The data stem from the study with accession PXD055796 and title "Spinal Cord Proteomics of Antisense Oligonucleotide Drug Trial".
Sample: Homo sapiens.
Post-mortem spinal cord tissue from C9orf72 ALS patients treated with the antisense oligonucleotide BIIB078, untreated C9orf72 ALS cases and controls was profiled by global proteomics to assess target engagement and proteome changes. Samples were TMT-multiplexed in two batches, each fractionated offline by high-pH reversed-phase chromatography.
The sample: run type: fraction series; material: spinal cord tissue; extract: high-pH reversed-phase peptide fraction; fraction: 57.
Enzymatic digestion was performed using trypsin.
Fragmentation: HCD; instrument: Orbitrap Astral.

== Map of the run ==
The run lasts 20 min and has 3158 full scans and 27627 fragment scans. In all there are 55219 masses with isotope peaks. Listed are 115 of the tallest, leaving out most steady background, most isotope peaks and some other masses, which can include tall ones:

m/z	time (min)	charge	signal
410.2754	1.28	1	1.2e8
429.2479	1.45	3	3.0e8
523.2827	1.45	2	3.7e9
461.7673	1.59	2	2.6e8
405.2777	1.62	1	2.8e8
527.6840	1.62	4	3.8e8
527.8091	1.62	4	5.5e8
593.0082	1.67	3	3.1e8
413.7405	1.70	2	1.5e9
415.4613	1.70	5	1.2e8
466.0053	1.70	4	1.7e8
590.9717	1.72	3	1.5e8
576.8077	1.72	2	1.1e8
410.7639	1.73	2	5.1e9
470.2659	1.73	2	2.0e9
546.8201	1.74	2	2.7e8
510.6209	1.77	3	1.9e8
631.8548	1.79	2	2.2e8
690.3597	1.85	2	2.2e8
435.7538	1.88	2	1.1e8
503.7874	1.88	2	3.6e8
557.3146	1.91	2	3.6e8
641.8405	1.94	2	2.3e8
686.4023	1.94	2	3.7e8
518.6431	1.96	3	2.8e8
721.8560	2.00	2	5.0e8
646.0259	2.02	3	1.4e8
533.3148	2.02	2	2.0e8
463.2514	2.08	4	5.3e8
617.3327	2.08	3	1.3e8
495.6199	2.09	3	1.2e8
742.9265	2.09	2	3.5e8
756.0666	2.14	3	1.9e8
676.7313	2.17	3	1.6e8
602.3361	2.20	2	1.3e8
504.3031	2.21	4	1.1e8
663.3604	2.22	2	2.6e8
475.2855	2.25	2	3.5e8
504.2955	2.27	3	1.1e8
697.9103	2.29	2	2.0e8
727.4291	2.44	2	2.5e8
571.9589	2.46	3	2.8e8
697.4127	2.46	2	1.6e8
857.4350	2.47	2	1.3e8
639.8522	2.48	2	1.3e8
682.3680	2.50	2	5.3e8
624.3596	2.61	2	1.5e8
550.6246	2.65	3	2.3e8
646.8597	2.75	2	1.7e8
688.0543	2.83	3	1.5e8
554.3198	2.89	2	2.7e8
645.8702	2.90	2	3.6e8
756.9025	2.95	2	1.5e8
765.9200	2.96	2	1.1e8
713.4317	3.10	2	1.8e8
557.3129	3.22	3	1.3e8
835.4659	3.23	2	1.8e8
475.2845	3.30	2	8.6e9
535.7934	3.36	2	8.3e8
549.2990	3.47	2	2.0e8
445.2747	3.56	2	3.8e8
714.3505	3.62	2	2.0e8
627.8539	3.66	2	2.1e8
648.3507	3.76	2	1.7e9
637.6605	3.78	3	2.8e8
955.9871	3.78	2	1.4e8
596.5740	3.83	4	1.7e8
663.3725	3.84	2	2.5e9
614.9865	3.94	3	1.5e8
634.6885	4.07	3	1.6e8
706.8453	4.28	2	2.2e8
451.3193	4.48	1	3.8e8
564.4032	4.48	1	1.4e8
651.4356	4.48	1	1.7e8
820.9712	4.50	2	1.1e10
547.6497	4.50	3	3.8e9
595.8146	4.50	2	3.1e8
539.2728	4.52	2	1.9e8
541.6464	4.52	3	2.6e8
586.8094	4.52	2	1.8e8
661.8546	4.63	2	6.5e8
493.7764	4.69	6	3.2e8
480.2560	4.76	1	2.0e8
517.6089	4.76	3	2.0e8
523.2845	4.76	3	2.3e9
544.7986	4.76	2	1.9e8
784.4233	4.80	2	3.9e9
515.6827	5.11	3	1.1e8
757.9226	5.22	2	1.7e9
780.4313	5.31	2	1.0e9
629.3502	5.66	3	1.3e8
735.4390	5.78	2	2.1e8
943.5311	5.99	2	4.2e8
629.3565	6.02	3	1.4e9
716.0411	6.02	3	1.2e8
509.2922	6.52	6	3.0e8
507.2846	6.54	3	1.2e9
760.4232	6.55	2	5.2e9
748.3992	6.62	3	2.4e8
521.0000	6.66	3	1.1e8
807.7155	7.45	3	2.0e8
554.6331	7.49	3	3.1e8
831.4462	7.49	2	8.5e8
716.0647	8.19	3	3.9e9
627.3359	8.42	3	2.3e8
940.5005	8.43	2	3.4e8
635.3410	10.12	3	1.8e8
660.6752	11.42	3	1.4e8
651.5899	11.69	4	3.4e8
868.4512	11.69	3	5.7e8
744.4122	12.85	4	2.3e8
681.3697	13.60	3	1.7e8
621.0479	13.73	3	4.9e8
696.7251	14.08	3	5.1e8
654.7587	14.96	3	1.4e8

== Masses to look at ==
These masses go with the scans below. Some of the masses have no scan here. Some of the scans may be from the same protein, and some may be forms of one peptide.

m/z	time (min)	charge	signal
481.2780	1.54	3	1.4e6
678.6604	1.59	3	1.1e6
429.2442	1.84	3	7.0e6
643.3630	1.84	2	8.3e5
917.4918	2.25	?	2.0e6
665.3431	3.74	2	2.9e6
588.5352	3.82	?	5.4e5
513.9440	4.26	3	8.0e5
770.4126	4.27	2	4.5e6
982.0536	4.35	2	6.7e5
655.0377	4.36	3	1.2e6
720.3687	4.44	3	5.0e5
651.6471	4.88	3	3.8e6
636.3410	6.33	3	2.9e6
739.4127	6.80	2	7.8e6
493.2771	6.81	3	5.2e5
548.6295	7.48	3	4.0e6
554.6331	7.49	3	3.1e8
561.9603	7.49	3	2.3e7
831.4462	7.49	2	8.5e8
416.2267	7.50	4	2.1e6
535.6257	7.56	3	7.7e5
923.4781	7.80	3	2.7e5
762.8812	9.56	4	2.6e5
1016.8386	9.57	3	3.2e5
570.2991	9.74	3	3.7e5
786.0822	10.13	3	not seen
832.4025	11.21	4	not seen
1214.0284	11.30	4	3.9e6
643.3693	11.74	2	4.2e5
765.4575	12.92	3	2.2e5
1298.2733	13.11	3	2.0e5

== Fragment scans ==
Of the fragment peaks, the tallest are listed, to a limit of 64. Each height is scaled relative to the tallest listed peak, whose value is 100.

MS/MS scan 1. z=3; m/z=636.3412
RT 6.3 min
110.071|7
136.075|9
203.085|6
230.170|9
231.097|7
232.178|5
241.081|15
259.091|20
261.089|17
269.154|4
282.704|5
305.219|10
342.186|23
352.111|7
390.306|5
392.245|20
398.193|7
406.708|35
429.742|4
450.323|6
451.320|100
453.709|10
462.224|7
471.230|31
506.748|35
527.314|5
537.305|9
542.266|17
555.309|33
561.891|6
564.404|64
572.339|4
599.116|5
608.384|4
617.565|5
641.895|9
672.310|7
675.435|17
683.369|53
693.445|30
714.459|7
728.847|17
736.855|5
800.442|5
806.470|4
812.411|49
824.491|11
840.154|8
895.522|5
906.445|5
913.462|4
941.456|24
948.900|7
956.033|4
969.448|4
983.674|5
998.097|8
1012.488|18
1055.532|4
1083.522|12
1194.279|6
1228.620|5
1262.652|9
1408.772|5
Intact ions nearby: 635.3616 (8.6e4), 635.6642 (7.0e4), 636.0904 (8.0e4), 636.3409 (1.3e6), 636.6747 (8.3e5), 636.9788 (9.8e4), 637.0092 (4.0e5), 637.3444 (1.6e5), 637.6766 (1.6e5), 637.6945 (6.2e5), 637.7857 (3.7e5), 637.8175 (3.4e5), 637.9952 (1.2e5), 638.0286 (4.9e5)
Likeliest peptide: (+304.21)-SYQEEAAMELK(+304.21) (confidence 0.99)
Matched peaks: imm(Y) = 136.075 | internal AM = 203.085 | internal EE-CO = 231.097 | internal EE-H2O = 241.081 | internal EE = 259.091 | internal ME = 261.089 | y(2)²⁺ = 282.704 | b(1) = 392.245 | y(1) = 451.320 | a(2) = 527.314 | b(2)-H2O = 537.305 | b(2) = 555.309 | y(2) = 564.404 | y(3)-H2O = 675.435 | b(3) = 683.369 | y(3) = 693.445 | y(4)-H2O = 806.470 | b(4) = 812.411 | y(4) = 824.491 | y(5) = 895.522 | a(5) = 913.462 | b(5) = 941.456 | b(6) = 1012.488 | a(7) = 1055.532 | b(7) = 1083.522

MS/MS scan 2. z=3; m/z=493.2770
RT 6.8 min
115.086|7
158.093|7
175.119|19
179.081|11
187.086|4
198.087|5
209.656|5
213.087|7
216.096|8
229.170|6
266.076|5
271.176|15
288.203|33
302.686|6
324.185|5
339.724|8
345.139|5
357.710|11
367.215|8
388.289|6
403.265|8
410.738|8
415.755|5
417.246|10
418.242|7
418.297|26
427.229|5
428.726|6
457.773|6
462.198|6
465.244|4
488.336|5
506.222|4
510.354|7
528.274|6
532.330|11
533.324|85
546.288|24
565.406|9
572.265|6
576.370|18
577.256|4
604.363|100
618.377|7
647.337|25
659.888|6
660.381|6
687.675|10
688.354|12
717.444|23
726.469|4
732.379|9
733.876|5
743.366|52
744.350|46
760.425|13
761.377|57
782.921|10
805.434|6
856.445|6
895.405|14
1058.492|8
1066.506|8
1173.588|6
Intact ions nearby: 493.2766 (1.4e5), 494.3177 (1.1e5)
Likeliest peptide: (+304.21)-IDALNTEELR (confidence 0.99)
Matched peaks: y(1)-NH3 = 158.093 | y(1) = 175.119 | internal NT-H2O = 198.087 | internal NT = 216.096 | y(2)-NH3 = 271.176 | y(2) = 288.203 | internal NTE = 345.139 | y(3) = 417.246 | b(1) = 418.297 | y(7)-H2O²⁺ = 428.726 | y(4)-H2O = 528.274 | b(2) = 533.324 | y(4) = 546.288 | a(3) = 576.370 | b(3) = 604.363 | y(5) = 647.337 | b(4) = 717.444 | y(6)-H2O = 743.366 | y(6)-NH3 = 744.350 | y(6) = 761.377 | y(7)-H2O = 856.445 | b(8)-NH3 = 1173.588

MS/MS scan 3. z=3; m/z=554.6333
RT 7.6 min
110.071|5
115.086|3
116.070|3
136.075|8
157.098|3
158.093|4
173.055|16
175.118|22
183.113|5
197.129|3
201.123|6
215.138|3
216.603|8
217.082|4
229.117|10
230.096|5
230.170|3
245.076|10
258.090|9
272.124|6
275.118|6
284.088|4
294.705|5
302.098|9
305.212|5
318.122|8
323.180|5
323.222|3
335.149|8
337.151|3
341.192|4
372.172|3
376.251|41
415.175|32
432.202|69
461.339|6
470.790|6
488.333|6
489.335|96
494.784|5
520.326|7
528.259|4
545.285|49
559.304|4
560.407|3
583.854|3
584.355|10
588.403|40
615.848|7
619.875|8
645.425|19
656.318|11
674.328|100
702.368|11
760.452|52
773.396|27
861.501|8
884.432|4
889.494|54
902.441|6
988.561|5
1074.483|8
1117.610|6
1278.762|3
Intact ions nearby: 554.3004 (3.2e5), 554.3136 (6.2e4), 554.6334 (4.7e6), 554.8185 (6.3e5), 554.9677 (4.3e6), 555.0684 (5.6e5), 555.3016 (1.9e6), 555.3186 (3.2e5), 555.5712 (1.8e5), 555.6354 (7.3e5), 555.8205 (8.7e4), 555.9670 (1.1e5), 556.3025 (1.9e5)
Likeliest peptide: (+304.21)-ALVGDEVELPC(+57.02)R (confidence 0.99)
Matched peaks: internal VG = 157.098 | y(1)-NH3 = 158.093 | internal GD = 173.055 | y(1) = 175.118 | internal EV-CO = 201.123 | y(3)²⁺ = 216.603 | internal DE-CO = 217.082 | internal EV = 229.117 | internal PC(+57.02)-CO = 230.096 | internal DE = 245.076 | internal PC(+57.02) = 258.090 | internal VGD = 272.124 | internal GDE-H2O = 284.088 | internal GDE = 302.098 | tag ion = 305.212 | y(2)-NH3 = 318.122 | y(2) = 335.149 | b(1) = 376.251 | y(3)-NH3 = 415.175 | y(3) = 432.202 | a(2) = 461.339 | b(2) = 489.335 | y(4)-NH3 = 528.259 | y(4) = 545.285 | a(3) = 560.407 | b(3) = 588.403 | b(4) = 645.425 | y(5)-H2O = 656.318 | y(5) = 674.328 | b(5) = 760.452 | y(6) = 773.396 | a(6) = 861.501 | y(7)-H2O = 884.432 | b(6) = 889.494 | y(7) = 902.441 | b(7) = 988.561 | y(9) = 1074.483 | b(8) = 1117.610

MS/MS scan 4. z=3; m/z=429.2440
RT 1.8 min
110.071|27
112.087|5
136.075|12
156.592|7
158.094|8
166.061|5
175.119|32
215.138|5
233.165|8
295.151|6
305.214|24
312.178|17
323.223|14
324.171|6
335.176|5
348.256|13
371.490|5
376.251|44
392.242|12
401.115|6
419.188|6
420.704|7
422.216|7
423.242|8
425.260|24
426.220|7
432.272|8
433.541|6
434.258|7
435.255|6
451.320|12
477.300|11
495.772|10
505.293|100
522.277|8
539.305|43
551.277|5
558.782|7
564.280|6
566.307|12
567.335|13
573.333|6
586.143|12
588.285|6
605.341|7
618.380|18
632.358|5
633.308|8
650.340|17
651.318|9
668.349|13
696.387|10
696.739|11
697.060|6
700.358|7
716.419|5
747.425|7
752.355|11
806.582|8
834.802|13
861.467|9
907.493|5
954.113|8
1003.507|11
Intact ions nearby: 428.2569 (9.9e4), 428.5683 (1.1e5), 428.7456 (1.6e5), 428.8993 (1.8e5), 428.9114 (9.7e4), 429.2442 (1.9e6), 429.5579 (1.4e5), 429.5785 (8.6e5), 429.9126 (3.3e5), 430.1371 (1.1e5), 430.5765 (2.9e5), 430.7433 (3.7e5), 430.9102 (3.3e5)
Likeliest peptide: (+304.21)-AEIENLHR (confidence 0.99)
Matched peaks: imm(H) = 110.071 | imm(R-NH3) = 112.087 | y(2)²⁺ = 156.592 | y(1)-NH3 = 158.094 | y(1) = 175.119 | y(2)-NH3 = 295.151 | tag ion = 305.214 | y(2) = 312.178 | a(1) = 348.256 | b(1) = 376.251 | precursor-H2O³⁺ = 423.242 | y(3) = 425.260 | a(2) = 477.300 | b(2) = 505.293 | y(4)-NH3 = 522.277 | y(4) = 539.305 | b(3) = 618.380 | y(5)-H2O = 650.340 | y(5)-NH3 = 651.318 | y(5) = 668.349 | b(4) = 747.425 | b(5) = 861.467

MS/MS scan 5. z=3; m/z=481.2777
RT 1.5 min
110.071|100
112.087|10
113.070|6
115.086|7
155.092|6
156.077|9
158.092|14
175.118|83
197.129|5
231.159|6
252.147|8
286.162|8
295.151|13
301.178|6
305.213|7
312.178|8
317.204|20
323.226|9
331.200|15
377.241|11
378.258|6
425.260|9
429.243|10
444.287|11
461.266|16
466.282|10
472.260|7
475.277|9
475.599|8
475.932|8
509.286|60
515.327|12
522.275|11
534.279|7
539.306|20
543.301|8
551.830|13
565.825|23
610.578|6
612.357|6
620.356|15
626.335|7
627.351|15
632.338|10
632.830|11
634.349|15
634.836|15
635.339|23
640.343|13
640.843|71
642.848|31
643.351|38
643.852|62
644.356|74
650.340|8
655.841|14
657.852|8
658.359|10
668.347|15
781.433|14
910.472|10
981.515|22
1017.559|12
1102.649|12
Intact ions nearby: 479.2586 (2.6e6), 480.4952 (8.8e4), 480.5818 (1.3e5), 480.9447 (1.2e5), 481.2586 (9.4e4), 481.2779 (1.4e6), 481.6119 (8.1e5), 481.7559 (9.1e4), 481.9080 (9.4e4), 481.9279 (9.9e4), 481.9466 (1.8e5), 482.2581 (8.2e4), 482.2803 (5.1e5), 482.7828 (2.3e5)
Relative to scan 4, this peptide measures about 156.10 Da heavier. Shared peaks include that scan's y(1), y(2), y(3), y(4) and y(5). Moved by the same mass: scan 4's b(5) to 1017.559 (b(6) here).
Likeliest peptide: (+304.21)-RAEIENLHR (confidence 0.99)
Matched peaks: imm(H) = 110.071 | imm(R-NH3) = 112.087 | y(1)-NH3 = 158.092 | y(1) = 175.118 | b(1)²⁺ = 231.159 | y(2)-NH3 = 295.151 | tag ion = 305.213 | y(2) = 312.178 | b(3)²⁺ = 331.200 | y(3) = 425.260 | precursor-H2O³⁺ = 475.277 | precursor-NH3³⁺ = 475.599 | precursor-NH3³⁺ M+1 = 475.932 | b(6)²⁺ = 509.286 | b(2)-NH3 = 515.327 | y(4)-NH3 = 522.275 | y(4) = 539.306 | b(7)²⁺ = 565.825 | b(8)²⁺ = 634.349 | b(3)-NH3 = 644.356 | y(5)-H2O = 650.340 | y(5) = 668.347 | y(6) = 781.433 | y(7) = 910.472 | y(8) = 981.515 | b(6) = 1017.559

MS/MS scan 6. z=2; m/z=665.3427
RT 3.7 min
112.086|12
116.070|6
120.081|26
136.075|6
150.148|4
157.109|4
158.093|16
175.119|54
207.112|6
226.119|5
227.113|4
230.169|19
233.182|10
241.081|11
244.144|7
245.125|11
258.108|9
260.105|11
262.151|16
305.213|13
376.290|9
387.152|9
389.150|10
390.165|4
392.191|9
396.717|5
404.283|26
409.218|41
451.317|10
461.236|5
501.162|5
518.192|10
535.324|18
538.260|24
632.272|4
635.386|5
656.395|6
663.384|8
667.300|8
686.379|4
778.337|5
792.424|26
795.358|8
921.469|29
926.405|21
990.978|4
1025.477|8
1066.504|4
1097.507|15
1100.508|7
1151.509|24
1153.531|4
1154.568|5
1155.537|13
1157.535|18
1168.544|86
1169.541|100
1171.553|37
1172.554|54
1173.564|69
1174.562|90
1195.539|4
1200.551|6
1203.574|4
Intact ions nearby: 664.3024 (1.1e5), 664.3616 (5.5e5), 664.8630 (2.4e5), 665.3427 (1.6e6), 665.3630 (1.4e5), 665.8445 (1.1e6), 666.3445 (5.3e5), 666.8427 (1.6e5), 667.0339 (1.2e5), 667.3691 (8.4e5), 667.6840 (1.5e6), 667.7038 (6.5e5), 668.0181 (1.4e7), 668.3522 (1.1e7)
Likeliest peptide: (+304.21)-VMQEEFSR (confidence 0.99)
Matched peaks: imm(R-NH3) = 112.086 | imm(F) = 120.081 | y(1)-H2O = 157.109 | y(1)-NH3 = 158.093 | y(1) = 175.119 | y(2)-H2O = 244.144 | y(2)-NH3 = 245.125 | y(2) = 262.151 | tag ion = 305.213 | a(1) = 376.290 | internal QEE = 387.152 | internal MQE = 389.150 | y(3)-NH3 = 392.191 | b(1) = 404.283 | y(3) = 409.218 | internal MQEE = 518.192 | b(2) = 535.324 | y(4) = 538.260 | a(3) = 635.386 | b(3) = 663.384 | y(5) = 667.300 | y(6)-NH3 = 778.337 | b(4) = 792.424 | y(6) = 795.358 | b(5) = 921.469 | y(7) = 926.405

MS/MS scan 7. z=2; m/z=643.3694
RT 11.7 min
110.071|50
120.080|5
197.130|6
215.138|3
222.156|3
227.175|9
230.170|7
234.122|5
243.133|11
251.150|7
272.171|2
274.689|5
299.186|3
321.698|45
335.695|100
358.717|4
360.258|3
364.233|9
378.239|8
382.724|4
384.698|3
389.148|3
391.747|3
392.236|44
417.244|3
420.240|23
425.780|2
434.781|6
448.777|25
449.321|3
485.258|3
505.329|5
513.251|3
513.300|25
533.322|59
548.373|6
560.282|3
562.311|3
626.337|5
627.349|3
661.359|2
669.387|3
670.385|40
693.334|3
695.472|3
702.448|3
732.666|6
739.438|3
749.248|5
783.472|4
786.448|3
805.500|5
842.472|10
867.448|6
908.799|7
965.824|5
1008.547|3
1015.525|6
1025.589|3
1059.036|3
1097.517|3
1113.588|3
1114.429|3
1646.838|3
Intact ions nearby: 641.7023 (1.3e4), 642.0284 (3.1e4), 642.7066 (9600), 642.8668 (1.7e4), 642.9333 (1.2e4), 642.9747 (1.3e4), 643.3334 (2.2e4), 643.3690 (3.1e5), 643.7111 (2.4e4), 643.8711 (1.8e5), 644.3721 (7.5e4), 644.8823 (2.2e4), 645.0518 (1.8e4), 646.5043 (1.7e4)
Likeliest peptide: (+304.21)-DLHLLEEI (confidence 0.95)
Matched peaks: imm(H) = 110.071 | internal LL = 227.175 | y(2)-H2O = 243.133 | internal LH = 251.150 | internal LHL = 364.233 | b(4)²⁺ = 392.236 | b(1) = 420.240 | b(5)²⁺ = 448.777 | y(4)-H2O = 485.258 | a(2) = 505.329 | b(6)²⁺ = 513.300 | b(2) = 533.322 | b(3) = 670.385 | b(4) = 783.472 | b(6) = 1025.589

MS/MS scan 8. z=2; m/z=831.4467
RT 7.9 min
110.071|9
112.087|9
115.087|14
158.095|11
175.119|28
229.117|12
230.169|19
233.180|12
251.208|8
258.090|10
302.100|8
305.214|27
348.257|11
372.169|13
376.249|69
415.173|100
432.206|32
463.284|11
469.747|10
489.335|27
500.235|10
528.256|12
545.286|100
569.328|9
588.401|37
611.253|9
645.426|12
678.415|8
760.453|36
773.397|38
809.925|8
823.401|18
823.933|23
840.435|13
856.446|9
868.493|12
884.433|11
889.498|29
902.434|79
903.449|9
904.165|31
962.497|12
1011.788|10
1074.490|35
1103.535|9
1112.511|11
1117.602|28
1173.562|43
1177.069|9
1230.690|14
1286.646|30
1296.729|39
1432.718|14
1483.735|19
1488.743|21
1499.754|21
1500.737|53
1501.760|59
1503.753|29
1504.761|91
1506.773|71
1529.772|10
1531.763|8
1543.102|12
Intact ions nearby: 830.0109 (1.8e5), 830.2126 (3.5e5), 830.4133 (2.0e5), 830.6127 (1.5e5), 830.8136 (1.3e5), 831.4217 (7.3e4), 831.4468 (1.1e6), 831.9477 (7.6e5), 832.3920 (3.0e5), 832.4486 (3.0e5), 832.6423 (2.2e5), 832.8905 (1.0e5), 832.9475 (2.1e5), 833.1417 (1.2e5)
Same neutral mass as scan 3, at another charge and at about the same time. The peaks in common include scan 3's b(6), b(8), y(1), y(3), y(4), y(6), y(7) and y(9).
Likeliest peptide: (+304.21)-ALVGDEVELPC(+57.02)R (confidence 0.99)
Matched peaks: imm(R-NH3) = 112.087 | y(1)-NH3 = 158.095 | y(1) = 175.119 | internal EV = 229.117 | internal PC(+57.02) = 258.090 | internal GDE = 302.100 | tag ion = 305.214 | a(1) = 348.257 | b(1) = 376.249 | y(3)-NH3 = 415.173 | y(3) = 432.206 | b(2) = 489.335 | y(8)-H2O²⁺ = 500.235 | y(4)-NH3 = 528.256 | y(4) = 545.286 | b(3) = 588.401 | b(4) = 645.426 | b(5) = 760.453 | y(6) = 773.397 | y(7)-H2O = 884.433 | b(6) = 889.498 | y(7) = 902.434 | y(9) = 1074.490 | b(8) = 1117.602 | y(10) = 1173.562 | b(9) = 1230.690 | y(11) = 1286.646

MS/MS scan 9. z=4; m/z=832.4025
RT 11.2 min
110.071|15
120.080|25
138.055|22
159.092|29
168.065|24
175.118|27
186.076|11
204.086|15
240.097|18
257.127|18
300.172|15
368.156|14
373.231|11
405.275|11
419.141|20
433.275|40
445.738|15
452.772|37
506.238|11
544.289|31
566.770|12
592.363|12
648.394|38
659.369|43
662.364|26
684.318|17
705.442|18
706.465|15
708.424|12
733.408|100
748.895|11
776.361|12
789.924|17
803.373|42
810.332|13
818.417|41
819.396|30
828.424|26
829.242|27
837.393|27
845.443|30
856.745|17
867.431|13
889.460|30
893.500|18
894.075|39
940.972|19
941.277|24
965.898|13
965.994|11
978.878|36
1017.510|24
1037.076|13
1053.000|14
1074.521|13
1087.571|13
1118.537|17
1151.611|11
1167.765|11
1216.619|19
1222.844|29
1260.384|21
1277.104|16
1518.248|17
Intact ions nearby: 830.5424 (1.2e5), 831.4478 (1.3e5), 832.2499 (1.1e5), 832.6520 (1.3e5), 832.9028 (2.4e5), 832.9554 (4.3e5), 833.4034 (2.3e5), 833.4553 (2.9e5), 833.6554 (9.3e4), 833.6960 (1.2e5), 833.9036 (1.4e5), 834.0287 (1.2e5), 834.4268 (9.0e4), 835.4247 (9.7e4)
Likeliest peptide: (+304.21)-QPEWLEEQQGRQ(+0.98)FC(+57.02)STQAALQAMER (confidence 0.30); (+304.21)-QPEWLEEQQ(+0.98)GRQFC(+57.02)STQAALQAMER (confidence 0.25); (+304.21)-QPEWLEEQ(+0.98)QGRQFC(+57.02)STQAALQAMER (confidence 0.20); (+304.21)-QPEWLEEQQGRQFC(+57.02)STQAALQAMER selected as M+1 (confidence 0.10)
Either deamidation, or the instrument picked a heavier isotope.
Matched peaks (best match): imm(F) = 120.080 | imm(W) = 159.092 | y(1) = 175.118 | a(1) = 405.275 | b(1) = 433.275 | y(4) = 506.238 | b(3) = 659.369 | y(7) = 818.417 | b(4)-NH3 = 828.424 | b(4) = 845.443 | y(8) = 889.460 | y(9) = 1017.510 | b(14)-NH3²⁺ = 1053.000 | b(6) = 1087.571 | b(7) = 1216.619

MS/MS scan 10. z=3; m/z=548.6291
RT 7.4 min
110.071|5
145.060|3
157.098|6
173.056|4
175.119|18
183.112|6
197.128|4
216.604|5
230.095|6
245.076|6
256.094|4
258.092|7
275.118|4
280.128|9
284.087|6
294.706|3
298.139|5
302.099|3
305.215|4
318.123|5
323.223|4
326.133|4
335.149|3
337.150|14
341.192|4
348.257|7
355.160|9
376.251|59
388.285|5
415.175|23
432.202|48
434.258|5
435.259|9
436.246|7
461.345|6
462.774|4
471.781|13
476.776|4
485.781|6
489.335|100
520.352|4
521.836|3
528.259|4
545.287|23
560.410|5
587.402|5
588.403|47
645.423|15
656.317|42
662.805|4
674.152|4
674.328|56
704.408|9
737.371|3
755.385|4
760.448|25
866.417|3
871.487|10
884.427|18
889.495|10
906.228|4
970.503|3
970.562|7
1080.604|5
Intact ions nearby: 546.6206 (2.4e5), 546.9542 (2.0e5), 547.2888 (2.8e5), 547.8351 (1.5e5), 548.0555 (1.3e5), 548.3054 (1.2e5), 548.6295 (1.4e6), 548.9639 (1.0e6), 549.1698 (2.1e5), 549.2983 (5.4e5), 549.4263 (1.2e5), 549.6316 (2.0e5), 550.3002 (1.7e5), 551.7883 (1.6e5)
Likeliest peptide: no peptide assigned

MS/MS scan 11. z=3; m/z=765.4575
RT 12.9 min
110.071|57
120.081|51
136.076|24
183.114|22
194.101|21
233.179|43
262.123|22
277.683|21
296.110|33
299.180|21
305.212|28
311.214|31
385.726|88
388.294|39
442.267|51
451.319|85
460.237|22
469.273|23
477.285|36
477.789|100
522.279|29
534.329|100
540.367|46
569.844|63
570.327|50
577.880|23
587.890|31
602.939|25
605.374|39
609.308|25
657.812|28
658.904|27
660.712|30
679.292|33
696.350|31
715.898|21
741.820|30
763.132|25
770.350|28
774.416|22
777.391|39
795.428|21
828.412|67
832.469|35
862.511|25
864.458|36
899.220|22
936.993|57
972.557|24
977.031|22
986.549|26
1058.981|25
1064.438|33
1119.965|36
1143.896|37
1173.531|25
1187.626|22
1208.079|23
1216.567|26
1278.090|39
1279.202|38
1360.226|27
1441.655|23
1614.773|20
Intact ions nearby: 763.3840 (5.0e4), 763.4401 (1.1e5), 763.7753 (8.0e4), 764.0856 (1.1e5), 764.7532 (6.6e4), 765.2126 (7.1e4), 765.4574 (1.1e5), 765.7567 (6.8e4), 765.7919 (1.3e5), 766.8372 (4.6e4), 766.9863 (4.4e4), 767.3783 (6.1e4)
Likeliest peptide: (+304.21)-LHNTIALAALVYC(+57.02)VK(+304.21) (confidence 0.99)
Matched peaks: imm(H) = 110.071 | imm(Y) = 136.076 | tag ion = 305.212 | b(4)²⁺ = 385.726 | b(5)²⁺ = 442.267 | y(1) = 451.319 | b(6)-NH3²⁺ = 469.273 | b(6)²⁺ = 477.789 | b(7)²⁺ = 534.329 | b(8)²⁺ = 569.844 | y(7)-NH3²⁺ = 570.327 | b(9)²⁺ = 605.374 | y(5) = 972.557

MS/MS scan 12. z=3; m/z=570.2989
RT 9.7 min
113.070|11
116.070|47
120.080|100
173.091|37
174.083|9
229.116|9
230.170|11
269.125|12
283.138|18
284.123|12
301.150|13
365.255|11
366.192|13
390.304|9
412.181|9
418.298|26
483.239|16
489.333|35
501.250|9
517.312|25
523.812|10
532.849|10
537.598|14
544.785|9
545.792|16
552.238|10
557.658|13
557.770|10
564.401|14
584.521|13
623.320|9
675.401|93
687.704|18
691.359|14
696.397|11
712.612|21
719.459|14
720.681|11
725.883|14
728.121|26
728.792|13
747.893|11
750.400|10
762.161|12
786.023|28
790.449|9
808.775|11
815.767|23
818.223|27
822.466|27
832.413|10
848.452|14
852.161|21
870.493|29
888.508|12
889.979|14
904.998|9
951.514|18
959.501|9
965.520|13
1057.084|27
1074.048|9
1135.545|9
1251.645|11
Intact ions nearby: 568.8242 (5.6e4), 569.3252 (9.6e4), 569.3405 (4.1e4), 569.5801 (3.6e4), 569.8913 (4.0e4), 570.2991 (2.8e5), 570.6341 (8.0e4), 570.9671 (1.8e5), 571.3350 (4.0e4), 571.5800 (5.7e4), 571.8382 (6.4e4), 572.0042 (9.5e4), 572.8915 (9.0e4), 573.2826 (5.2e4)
Likeliest peptide: (+304.21)-LAADFEN(+0.98)SVRQGP (confidence 0.65); (+304.21)-LAADFENSVRQ(+0.98)GP (confidence 0.25)
Matched peaks (best match): y(1) = 116.070 | imm(F) = 120.080 | y(2) = 173.091 | y(3)-H2O = 283.138 | y(3)-NH3 = 284.123 | y(3) = 301.150 | a(1) = 390.304 | b(1) = 418.298 | b(2) = 489.333 | b(4) = 675.401 | b(5) = 822.466 | b(6) = 951.514 | b(8)-H2O = 1135.545

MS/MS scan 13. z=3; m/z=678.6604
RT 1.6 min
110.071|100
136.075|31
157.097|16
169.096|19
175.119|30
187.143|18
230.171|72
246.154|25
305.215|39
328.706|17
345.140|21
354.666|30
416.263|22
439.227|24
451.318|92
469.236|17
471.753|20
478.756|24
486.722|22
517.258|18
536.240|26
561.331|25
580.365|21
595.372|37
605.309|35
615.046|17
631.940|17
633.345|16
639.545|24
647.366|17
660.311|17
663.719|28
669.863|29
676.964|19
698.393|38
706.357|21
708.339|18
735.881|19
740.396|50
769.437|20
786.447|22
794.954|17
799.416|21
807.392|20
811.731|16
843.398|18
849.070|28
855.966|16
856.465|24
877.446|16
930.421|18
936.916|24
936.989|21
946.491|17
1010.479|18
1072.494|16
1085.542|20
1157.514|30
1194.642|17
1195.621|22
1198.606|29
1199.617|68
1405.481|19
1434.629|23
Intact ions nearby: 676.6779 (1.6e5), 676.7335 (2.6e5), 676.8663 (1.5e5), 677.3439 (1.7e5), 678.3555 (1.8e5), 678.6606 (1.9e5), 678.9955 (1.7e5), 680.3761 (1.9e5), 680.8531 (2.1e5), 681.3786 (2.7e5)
Likeliest peptide: (+304.21)-C(+57.02)DAGYTGQHC(+57.02)EK(+304.21) (confidence 0.90)
Matched peaks: imm(H) = 110.071 | imm(Y) = 136.075 | tag ion = 305.215 | y(4)²⁺ = 439.227 | y(1) = 451.318 | y(2) = 580.365 | b(4) = 708.339 | y(3) = 740.396 | y(4) = 877.446 | b(8) = 1157.514

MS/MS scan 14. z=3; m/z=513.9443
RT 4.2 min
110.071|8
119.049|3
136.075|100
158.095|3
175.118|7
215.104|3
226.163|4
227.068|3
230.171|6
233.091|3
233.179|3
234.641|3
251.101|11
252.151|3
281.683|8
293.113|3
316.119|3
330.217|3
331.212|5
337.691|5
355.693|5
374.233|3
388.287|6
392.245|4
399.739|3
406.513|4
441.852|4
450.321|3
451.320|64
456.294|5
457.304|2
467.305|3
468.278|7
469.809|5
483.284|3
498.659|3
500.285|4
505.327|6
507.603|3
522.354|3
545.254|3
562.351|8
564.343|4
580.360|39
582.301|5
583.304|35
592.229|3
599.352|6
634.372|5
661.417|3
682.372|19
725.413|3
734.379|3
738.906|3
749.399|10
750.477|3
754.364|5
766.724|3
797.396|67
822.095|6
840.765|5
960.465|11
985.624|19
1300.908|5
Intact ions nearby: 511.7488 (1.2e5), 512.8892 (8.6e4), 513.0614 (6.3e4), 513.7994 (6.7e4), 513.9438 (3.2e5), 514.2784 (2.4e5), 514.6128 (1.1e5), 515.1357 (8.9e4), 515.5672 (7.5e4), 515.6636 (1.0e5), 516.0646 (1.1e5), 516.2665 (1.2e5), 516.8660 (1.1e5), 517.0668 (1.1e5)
Likeliest peptide: (+304.21)-YDVDYEK(+304.21) (confidence 0.99)
Matched peaks: imm(Y) = 136.075 | internal DV = 215.104 | y(1)²⁺ = 226.163 | internal YE = 293.113 | y(1) = 451.320 | b(1) = 468.278 | y(2)-H2O = 562.351 | y(2) = 580.360 | b(2) = 583.304 | b(3) = 682.372 | y(3)-H2O = 725.413 | b(4) = 797.396 | b(5) = 960.465

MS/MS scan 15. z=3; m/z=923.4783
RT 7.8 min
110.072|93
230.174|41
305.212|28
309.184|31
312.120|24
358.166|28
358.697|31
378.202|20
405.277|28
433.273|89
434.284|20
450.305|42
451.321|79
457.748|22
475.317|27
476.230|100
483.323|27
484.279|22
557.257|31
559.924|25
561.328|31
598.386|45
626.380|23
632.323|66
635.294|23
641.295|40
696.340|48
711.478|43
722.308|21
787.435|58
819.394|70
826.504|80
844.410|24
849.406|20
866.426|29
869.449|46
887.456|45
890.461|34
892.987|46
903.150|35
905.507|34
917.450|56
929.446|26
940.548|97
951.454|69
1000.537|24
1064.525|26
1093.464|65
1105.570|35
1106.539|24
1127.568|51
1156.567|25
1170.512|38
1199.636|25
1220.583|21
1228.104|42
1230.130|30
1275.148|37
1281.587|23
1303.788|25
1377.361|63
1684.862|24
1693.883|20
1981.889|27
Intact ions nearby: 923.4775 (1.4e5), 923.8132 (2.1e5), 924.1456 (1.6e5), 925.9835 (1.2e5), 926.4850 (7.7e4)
Likeliest peptide: (+304.21)-QQM(+15.99)QDIQAEIDAHNDIFK(+304.21) (confidence 0.99)
Matched peaks: imm(H) = 110.072 | tag ion = 305.212 | a(1) = 405.277 | b(1) = 433.273 | y(1) = 451.321 | b(2) = 561.328 | y(2) = 598.386 | y(3) = 711.478 | b(4)-NH3 = 819.394 | y(4) = 826.504 | b(5)-CH4SO = 887.456 | y(5) = 940.548 | b(5) = 951.454 | b(6)-CH4SO = 1000.537 | b(6) = 1064.525 | b(8)-CH4SO = 1199.636

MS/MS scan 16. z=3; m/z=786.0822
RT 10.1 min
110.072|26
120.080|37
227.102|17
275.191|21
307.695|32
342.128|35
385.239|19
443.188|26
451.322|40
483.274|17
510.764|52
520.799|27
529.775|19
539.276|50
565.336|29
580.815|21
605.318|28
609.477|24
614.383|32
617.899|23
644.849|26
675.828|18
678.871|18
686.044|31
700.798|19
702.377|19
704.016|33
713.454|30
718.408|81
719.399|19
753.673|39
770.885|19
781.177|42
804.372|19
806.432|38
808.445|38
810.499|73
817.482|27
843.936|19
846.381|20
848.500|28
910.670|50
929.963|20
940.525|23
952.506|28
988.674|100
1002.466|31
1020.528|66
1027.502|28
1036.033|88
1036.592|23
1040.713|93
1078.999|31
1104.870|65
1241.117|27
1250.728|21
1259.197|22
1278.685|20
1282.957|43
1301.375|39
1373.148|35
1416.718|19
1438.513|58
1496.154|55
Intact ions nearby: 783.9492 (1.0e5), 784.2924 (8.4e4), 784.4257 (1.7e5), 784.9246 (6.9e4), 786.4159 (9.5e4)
Likeliest peptide: (+304.21)-NDAINPEDFPEPVYK(+304.21) (confidence 0.99)
Matched peaks: imm(F) = 120.080 | y(2)²⁺ = 307.695 | y(1) = 451.322 | b(3) = 605.318 | y(2) = 614.383 | y(3) = 713.454 | b(4) = 718.408 | y(4) = 810.499 | y(6) = 1036.592

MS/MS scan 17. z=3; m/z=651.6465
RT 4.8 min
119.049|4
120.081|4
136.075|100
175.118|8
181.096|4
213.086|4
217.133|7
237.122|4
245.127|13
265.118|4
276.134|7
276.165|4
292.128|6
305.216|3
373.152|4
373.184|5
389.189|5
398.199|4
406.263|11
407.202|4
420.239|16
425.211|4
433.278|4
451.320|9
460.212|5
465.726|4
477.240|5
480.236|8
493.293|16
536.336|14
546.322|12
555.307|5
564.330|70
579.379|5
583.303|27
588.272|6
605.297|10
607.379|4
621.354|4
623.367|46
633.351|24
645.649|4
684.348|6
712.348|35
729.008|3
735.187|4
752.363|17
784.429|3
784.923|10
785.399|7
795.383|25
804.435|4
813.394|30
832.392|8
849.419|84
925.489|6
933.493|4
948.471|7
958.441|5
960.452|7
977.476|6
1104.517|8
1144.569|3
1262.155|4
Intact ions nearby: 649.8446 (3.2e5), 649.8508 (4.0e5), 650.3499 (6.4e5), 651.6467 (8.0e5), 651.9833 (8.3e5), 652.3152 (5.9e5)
Likeliest peptide: (+304.21)-DYETYQPFQNSTR (confidence 0.99)
Matched peaks: imm(F) = 120.081 | imm(Y) = 136.075 | y(1) = 175.118 | internal PF-CO = 217.133 | internal TY-CO = 237.122 | internal PF = 245.127 | internal TY = 265.118 | internal FQ = 276.134 | y(2) = 276.165 | internal YQ = 292.128 | tag ion = 305.216 | internal QPF = 373.184 | b(1) = 420.239 | y(7)²⁺ = 425.211 | y(4)-NH3 = 460.212 | y(4) = 477.240 | y(8)-H2O²⁺ = 480.236 | a(2) = 555.307 | b(2) = 583.303 | y(5)-NH3 = 588.272 | y(5) = 605.297 | precursor-H2O³⁺ = 645.649 | a(3) = 684.348 | b(3) = 712.348 | y(6) = 752.363 | a(4) = 785.399 | b(4)-H2O = 795.383 | b(4) = 813.394 | y(7)-NH3 = 832.392 | y(7) = 849.419 | b(5)-H2O = 958.441 | y(8)-NH3 = 960.452 | y(8) = 977.476 | b(6) = 1104.517

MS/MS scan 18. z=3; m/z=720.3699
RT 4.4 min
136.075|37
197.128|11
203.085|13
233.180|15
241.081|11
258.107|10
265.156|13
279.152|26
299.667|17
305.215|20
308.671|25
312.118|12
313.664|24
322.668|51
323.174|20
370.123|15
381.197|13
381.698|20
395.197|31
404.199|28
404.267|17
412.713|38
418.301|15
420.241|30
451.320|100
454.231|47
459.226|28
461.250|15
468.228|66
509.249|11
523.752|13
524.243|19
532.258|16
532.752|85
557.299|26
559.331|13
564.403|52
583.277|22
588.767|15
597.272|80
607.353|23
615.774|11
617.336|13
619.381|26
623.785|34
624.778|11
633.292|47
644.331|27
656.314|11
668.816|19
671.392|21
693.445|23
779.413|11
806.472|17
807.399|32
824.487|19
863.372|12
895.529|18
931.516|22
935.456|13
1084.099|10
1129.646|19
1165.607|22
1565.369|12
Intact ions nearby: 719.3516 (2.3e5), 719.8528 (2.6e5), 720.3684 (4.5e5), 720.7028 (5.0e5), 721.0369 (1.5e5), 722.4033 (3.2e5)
Against scan 1, this peptide measures about 252.09 Da heavier. Shared peaks include that scan's y(1), y(2), y(3), y(4) and y(5). Moved by the same mass: scan 1's b(1) to 644.331 (b(3) here), b(2) to 807.399 (b(4) here), b(3) to 935.456 (b(5) here).
Likeliest peptide: (+304.21)-DHSYQEEAAMELK(+304.21) (confidence 0.99)
Matched peaks: imm(Y) = 136.075 | internal AM = 203.085 | internal QE = 258.107 | b(2)²⁺ = 279.152 | tag ion = 305.215 | b(3)-H2O²⁺ = 313.664 | b(3)²⁺ = 322.668 | b(4)-H2O²⁺ = 395.197 | b(4)²⁺ = 404.199 | b(1) = 420.241 | y(1) = 451.320 | b(5)-H2O²⁺ = 459.226 | b(5)²⁺ = 468.228 | b(6)-H2O²⁺ = 523.752 | b(6)-NH3²⁺ = 524.243 | b(6)²⁺ = 532.752 | b(2) = 557.299 | y(2) = 564.403 | b(7)-NH3²⁺ = 588.767 | b(7)²⁺ = 597.272 | b(8)-H2O²⁺ = 623.785 | b(3) = 644.331 | y(3) = 693.445 | y(4)-H2O = 806.472 | b(4) = 807.399 | y(4) = 824.487 | y(5) = 895.529 | b(5) = 935.456

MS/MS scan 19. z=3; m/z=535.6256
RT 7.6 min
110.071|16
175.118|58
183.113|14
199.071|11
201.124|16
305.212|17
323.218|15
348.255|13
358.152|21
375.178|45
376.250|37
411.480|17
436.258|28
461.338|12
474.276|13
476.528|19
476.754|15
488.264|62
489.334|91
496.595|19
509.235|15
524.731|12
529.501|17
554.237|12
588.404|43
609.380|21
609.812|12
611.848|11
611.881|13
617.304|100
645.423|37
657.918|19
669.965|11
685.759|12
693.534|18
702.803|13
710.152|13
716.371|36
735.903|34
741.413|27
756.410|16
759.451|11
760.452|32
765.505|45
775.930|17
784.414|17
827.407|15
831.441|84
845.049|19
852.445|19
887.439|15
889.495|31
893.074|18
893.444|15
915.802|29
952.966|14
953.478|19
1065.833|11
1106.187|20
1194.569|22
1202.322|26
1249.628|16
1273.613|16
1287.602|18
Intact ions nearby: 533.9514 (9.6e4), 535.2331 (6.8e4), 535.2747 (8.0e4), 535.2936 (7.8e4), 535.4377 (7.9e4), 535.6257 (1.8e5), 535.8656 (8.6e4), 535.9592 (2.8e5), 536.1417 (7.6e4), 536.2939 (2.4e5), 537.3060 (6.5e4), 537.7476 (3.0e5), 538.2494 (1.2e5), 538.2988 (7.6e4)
Relative to scan 3, this peptide measures about 57.02 Da lighter. The peaks in common include that scan's b(1), b(2), b(3), b(4), b(5), b(6) and y(1). Moved by the same mass: that scan's y(3) to 375.178, y(4) to 488.264, y(5) to 617.304, y(6) to 716.371.
Likeliest peptide: (+304.21)-ALVGDEVELPCR (confidence 0.99)
Matched peaks: y(1) = 175.118 | tag ion = 305.212 | a(1) = 348.255 | y(3)-NH3 = 358.152 | y(3) = 375.178 | b(1) = 376.250 | a(2) = 461.338 | y(4) = 488.264 | b(2) = 489.334 | y(9)²⁺ = 509.235 | b(3) = 588.404 | y(5) = 617.304 | b(4) = 645.423 | y(6) = 716.371 | b(5) = 760.452 | y(7)-H2O = 827.407 | b(6) = 889.495

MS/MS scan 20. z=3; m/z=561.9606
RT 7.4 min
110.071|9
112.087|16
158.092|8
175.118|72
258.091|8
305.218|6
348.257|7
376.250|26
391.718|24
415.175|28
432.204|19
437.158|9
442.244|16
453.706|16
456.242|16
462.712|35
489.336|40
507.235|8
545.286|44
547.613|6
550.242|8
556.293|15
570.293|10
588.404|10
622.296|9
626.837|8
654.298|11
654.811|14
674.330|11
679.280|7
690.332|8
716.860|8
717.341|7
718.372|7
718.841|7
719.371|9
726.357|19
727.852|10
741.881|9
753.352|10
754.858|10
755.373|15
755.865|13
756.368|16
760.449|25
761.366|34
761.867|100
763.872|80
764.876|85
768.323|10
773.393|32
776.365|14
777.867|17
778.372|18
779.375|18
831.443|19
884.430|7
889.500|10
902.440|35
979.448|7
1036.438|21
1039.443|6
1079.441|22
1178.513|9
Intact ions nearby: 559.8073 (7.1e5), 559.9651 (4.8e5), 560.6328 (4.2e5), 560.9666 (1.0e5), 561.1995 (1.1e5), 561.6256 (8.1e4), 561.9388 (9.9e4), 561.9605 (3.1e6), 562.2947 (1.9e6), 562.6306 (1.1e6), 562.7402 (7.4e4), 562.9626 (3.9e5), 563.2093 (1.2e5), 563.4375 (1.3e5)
Compared with scan 8, the neutral mass is about 21.98 Da heavier. The peaks in common include scan 8's b(1), b(2), b(3), b(5), y(1), y(3), y(4) and y(6).
Likeliest peptide: (+304.21)-ALVGDEVELPC(+57.02)R, carrying a sodium ion in place of a proton (+21.982 Da) at an undetermined site (confidence 0.90)
Matched peaks: imm(R-NH3) = 112.087 | y(1)-NH3 = 158.092 | y(1) = 175.118 | a(1) = 348.257 | b(1) = 376.250 | y(3)-NH3 = 415.175 | y(3) = 432.204 | y(7)-H2O²⁺ = 453.706 | y(7)²⁺ = 462.712 | b(2) = 489.336 | y(4) = 545.286 | b(3) = 588.404 | y(11)²⁺ = 654.811 | y(5) = 674.330 | y(6)-H2O = 755.373 | y(6)-NH3 = 756.368 | b(5) = 760.449 | y(6) = 773.393 | y(8) = 1039.443 | y(9)-NH3 = 1079.441 | y(10)-NH3 = 1178.513

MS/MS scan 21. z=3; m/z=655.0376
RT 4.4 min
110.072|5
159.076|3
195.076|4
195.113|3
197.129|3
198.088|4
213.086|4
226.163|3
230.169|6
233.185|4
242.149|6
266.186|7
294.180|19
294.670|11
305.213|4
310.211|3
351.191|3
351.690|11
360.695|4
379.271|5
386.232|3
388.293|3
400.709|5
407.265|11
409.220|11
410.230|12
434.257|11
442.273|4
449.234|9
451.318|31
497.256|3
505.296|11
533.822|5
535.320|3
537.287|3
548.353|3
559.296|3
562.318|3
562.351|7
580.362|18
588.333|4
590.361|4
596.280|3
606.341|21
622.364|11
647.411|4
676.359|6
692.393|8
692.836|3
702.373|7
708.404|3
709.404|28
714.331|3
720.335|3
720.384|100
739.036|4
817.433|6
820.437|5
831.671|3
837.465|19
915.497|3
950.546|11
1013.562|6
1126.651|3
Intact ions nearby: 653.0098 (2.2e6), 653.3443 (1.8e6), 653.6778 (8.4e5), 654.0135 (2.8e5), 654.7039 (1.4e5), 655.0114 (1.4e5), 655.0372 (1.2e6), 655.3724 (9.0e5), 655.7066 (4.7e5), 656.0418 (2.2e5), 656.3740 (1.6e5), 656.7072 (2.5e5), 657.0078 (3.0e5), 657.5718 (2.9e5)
Likeliest peptide: (+304.21)-EATNPPVIQEEK(+304.21) (confidence 0.99)
Matched peaks: internal PP = 195.113 | internal PV = 197.129 | y(1)²⁺ = 226.163 | internal IQ = 242.149 | internal PPV = 294.180 | tag ion = 305.213 | internal PVI = 310.211 | internal PPVI = 407.265 | y(4)-H2O²⁺ = 410.230 | b(1) = 434.257 | y(1) = 451.318 | b(2) = 505.296 | internal PPVIQ = 535.320 | y(2)-H2O = 562.351 | y(2) = 580.362 | b(3)-H2O = 588.333 | b(3) = 606.341 | y(8)²⁺ = 622.364 | a(4) = 692.393 | b(4)-H2O = 702.373 | y(3) = 709.404 | b(4) = 720.384 | b(5) = 817.433 | y(4)-NH3 = 820.437 | y(4) = 837.465 | y(5) = 950.546 | b(7) = 1013.562 | b(8) = 1126.651

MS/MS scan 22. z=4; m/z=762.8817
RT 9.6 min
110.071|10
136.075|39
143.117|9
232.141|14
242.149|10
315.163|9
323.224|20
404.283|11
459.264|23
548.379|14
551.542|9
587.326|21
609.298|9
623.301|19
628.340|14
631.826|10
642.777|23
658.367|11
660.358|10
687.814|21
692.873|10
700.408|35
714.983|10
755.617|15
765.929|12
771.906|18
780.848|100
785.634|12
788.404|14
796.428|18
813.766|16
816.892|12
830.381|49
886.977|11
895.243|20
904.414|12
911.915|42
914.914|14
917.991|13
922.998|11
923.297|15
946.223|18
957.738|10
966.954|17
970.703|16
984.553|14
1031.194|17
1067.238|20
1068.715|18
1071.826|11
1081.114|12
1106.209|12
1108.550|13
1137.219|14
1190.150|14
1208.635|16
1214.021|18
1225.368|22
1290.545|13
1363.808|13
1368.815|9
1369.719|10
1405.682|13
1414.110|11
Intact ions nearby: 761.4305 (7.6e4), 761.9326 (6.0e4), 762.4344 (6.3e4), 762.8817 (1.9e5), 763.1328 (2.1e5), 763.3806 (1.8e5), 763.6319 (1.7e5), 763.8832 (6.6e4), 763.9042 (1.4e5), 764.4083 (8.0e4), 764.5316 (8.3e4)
Likeliest peptide: (+304.21)-VVNDDC(+57.02)THEADVYIENGIIQQVGR (confidence 0.90)
Matched peaks: imm(H) = 110.071 | imm(Y) = 136.075 | y(2) = 232.141 | b(1) = 404.283 | y(4) = 459.264 | y(5) = 587.326 | b(8)²⁺ = 623.301 | b(9)²⁺ = 687.814 | y(6) = 700.408 | b(11)²⁺ = 780.848 | b(12)²⁺ = 830.381 | b(13)²⁺ = 911.915 | y(9) = 984.553

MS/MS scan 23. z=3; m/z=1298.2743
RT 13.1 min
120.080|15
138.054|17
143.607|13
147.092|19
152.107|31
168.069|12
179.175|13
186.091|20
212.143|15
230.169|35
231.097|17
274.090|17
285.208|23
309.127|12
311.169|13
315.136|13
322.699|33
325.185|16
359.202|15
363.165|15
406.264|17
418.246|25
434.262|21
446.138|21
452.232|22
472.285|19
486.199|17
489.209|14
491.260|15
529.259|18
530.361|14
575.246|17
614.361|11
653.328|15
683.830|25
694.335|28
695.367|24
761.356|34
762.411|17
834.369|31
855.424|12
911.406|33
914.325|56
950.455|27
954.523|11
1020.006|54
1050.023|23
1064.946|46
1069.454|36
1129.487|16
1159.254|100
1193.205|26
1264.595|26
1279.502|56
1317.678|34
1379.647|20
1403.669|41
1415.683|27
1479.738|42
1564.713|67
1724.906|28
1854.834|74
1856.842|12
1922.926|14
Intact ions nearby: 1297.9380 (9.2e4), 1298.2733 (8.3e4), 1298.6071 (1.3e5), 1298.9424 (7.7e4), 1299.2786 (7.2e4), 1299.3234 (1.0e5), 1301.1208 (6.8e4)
Likeliest peptide: (+304.21)-EEMEMDPK(+304.21)PDLDSDSWC(+57.02)LLGTDSC(+57.02)RPSL selected as M+1 (confidence 0.60)
Matched peaks: a(1) = 406.264 | b(1) = 434.262 | y(4) = 472.285 | b(3) = 694.335 | y(7) = 834.369 | b(12)²⁺ = 1020.006 | b(6) = 1069.454 | y(22)-NH3²⁺ = 1403.669 | y(13) = 1564.713

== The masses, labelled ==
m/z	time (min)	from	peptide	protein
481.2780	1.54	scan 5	(+304.21)-RAEIENLHR	MOG
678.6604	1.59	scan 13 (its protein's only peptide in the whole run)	(+304.21)-C(+57.02)DAGYTGQHC(+57.02)EK(+304.21)	TMEFF2 (rests on one peptide)
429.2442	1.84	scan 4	(+304.21)-AEIENLHR	MOG
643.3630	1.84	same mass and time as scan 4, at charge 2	(+304.21)-AEIENLHR	MOG
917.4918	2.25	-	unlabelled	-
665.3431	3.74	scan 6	(+304.21)-VMQEEFSR	PDIA3
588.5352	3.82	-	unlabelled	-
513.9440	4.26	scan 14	(+304.21)-YDVDYEK(+304.21)	PDIA3
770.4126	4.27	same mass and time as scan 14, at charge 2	(+304.21)-YDVDYEK(+304.21)	PDIA3
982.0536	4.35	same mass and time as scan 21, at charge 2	(+304.21)-EATNPPVIQEEK(+304.21)	PDIA3
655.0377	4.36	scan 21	(+304.21)-EATNPPVIQEEK(+304.21)	PDIA3
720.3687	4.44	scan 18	(+304.21)-DHSYQEEAAMELK(+304.21)	MOG
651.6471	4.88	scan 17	(+304.21)-DYETYQPFQNSTR	CTNND2
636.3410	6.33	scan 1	(+304.21)-SYQEEAAMELK(+304.21)	MOG
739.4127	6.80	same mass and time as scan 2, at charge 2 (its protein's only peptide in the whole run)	(+304.21)-IDALNTEELR	OXR1 (rests on one peptide)
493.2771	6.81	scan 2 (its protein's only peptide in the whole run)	(+304.21)-IDALNTEELR	OXR1 (rests on one peptide)
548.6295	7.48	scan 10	unlabelled	-
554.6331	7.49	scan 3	(+304.21)-ALVGDEVELPC(+57.02)R	MOG
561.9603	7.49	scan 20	(+304.21)-ALVGDEVELPC(+57.02)R with a sodium ion in place of a proton (+21.982 Da) (unlocalised)	MOG
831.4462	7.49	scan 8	(+304.21)-ALVGDEVELPC(+57.02)R	MOG
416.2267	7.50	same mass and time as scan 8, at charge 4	(+304.21)-ALVGDEVELPC(+57.02)R	MOG
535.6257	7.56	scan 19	(+304.21)-ALVGDEVELPCR	MOG
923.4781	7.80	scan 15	(+304.21)-QQM(+15.99)QDIQAEIDAHNDIFK(+304.21)	UTRN
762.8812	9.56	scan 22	(+304.21)-VVNDDC(+57.02)THEADVYIENGIIQQVGR	DPYSL5
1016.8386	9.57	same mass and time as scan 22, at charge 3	(+304.21)-VVNDDC(+57.02)THEADVYIENGIIQQVGR	DPYSL5
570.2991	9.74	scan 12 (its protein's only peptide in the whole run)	(+304.21)-LAADFEN(+0.98)SVRQGP (uncertain)	IFIT1 (rests on one peptide)
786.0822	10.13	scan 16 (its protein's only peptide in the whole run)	(+304.21)-NDAINPEDFPEPVYK(+304.21)	PLCB2 (rests on one peptide)
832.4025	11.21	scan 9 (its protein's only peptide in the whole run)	(+304.21)-QPEWLEEQQGRQ(+0.98)FC(+57.02)STQAALQAMER (uncertain)	NUMA1 (rests on one peptide)
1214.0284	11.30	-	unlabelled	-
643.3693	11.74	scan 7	(+304.21)-DLHLLEEI	UTRN
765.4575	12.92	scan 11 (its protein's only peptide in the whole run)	(+304.21)-LHNTIALAALVYC(+57.02)VK(+304.21)	TMEM11 (rests on one peptide)
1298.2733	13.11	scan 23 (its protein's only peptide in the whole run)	(+304.21)-EEMEMDPK(+304.21)PDLDSDSWC(+57.02)LLGTDSC(+57.02)RPSL selected as M+1 (uncertain)	NEK9, if the peptide is right (rests on one peptide)

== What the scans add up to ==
- Scans 1, 3, 4, 5, 8, 18, 19 and 20: 5 peptides of Myelin-oligodendrocyte glycoprotein (MOG, Q16653). These scans cover residues 43-54, 131-143 and 187-195 of its 247 residues.
- Scans 6, 14 and 21: 3 peptides of Protein disulfide-isomerase A3 (PDIA3, P30101). These scans cover residues 265-271, 337-344 and 483-494 of its 505 residues.
- Scans 7 and 15: 2 peptides of Utrophin (UTRN, P46939). These scans cover residues 1007-1014 and 2490-2507 of its 3433 residues.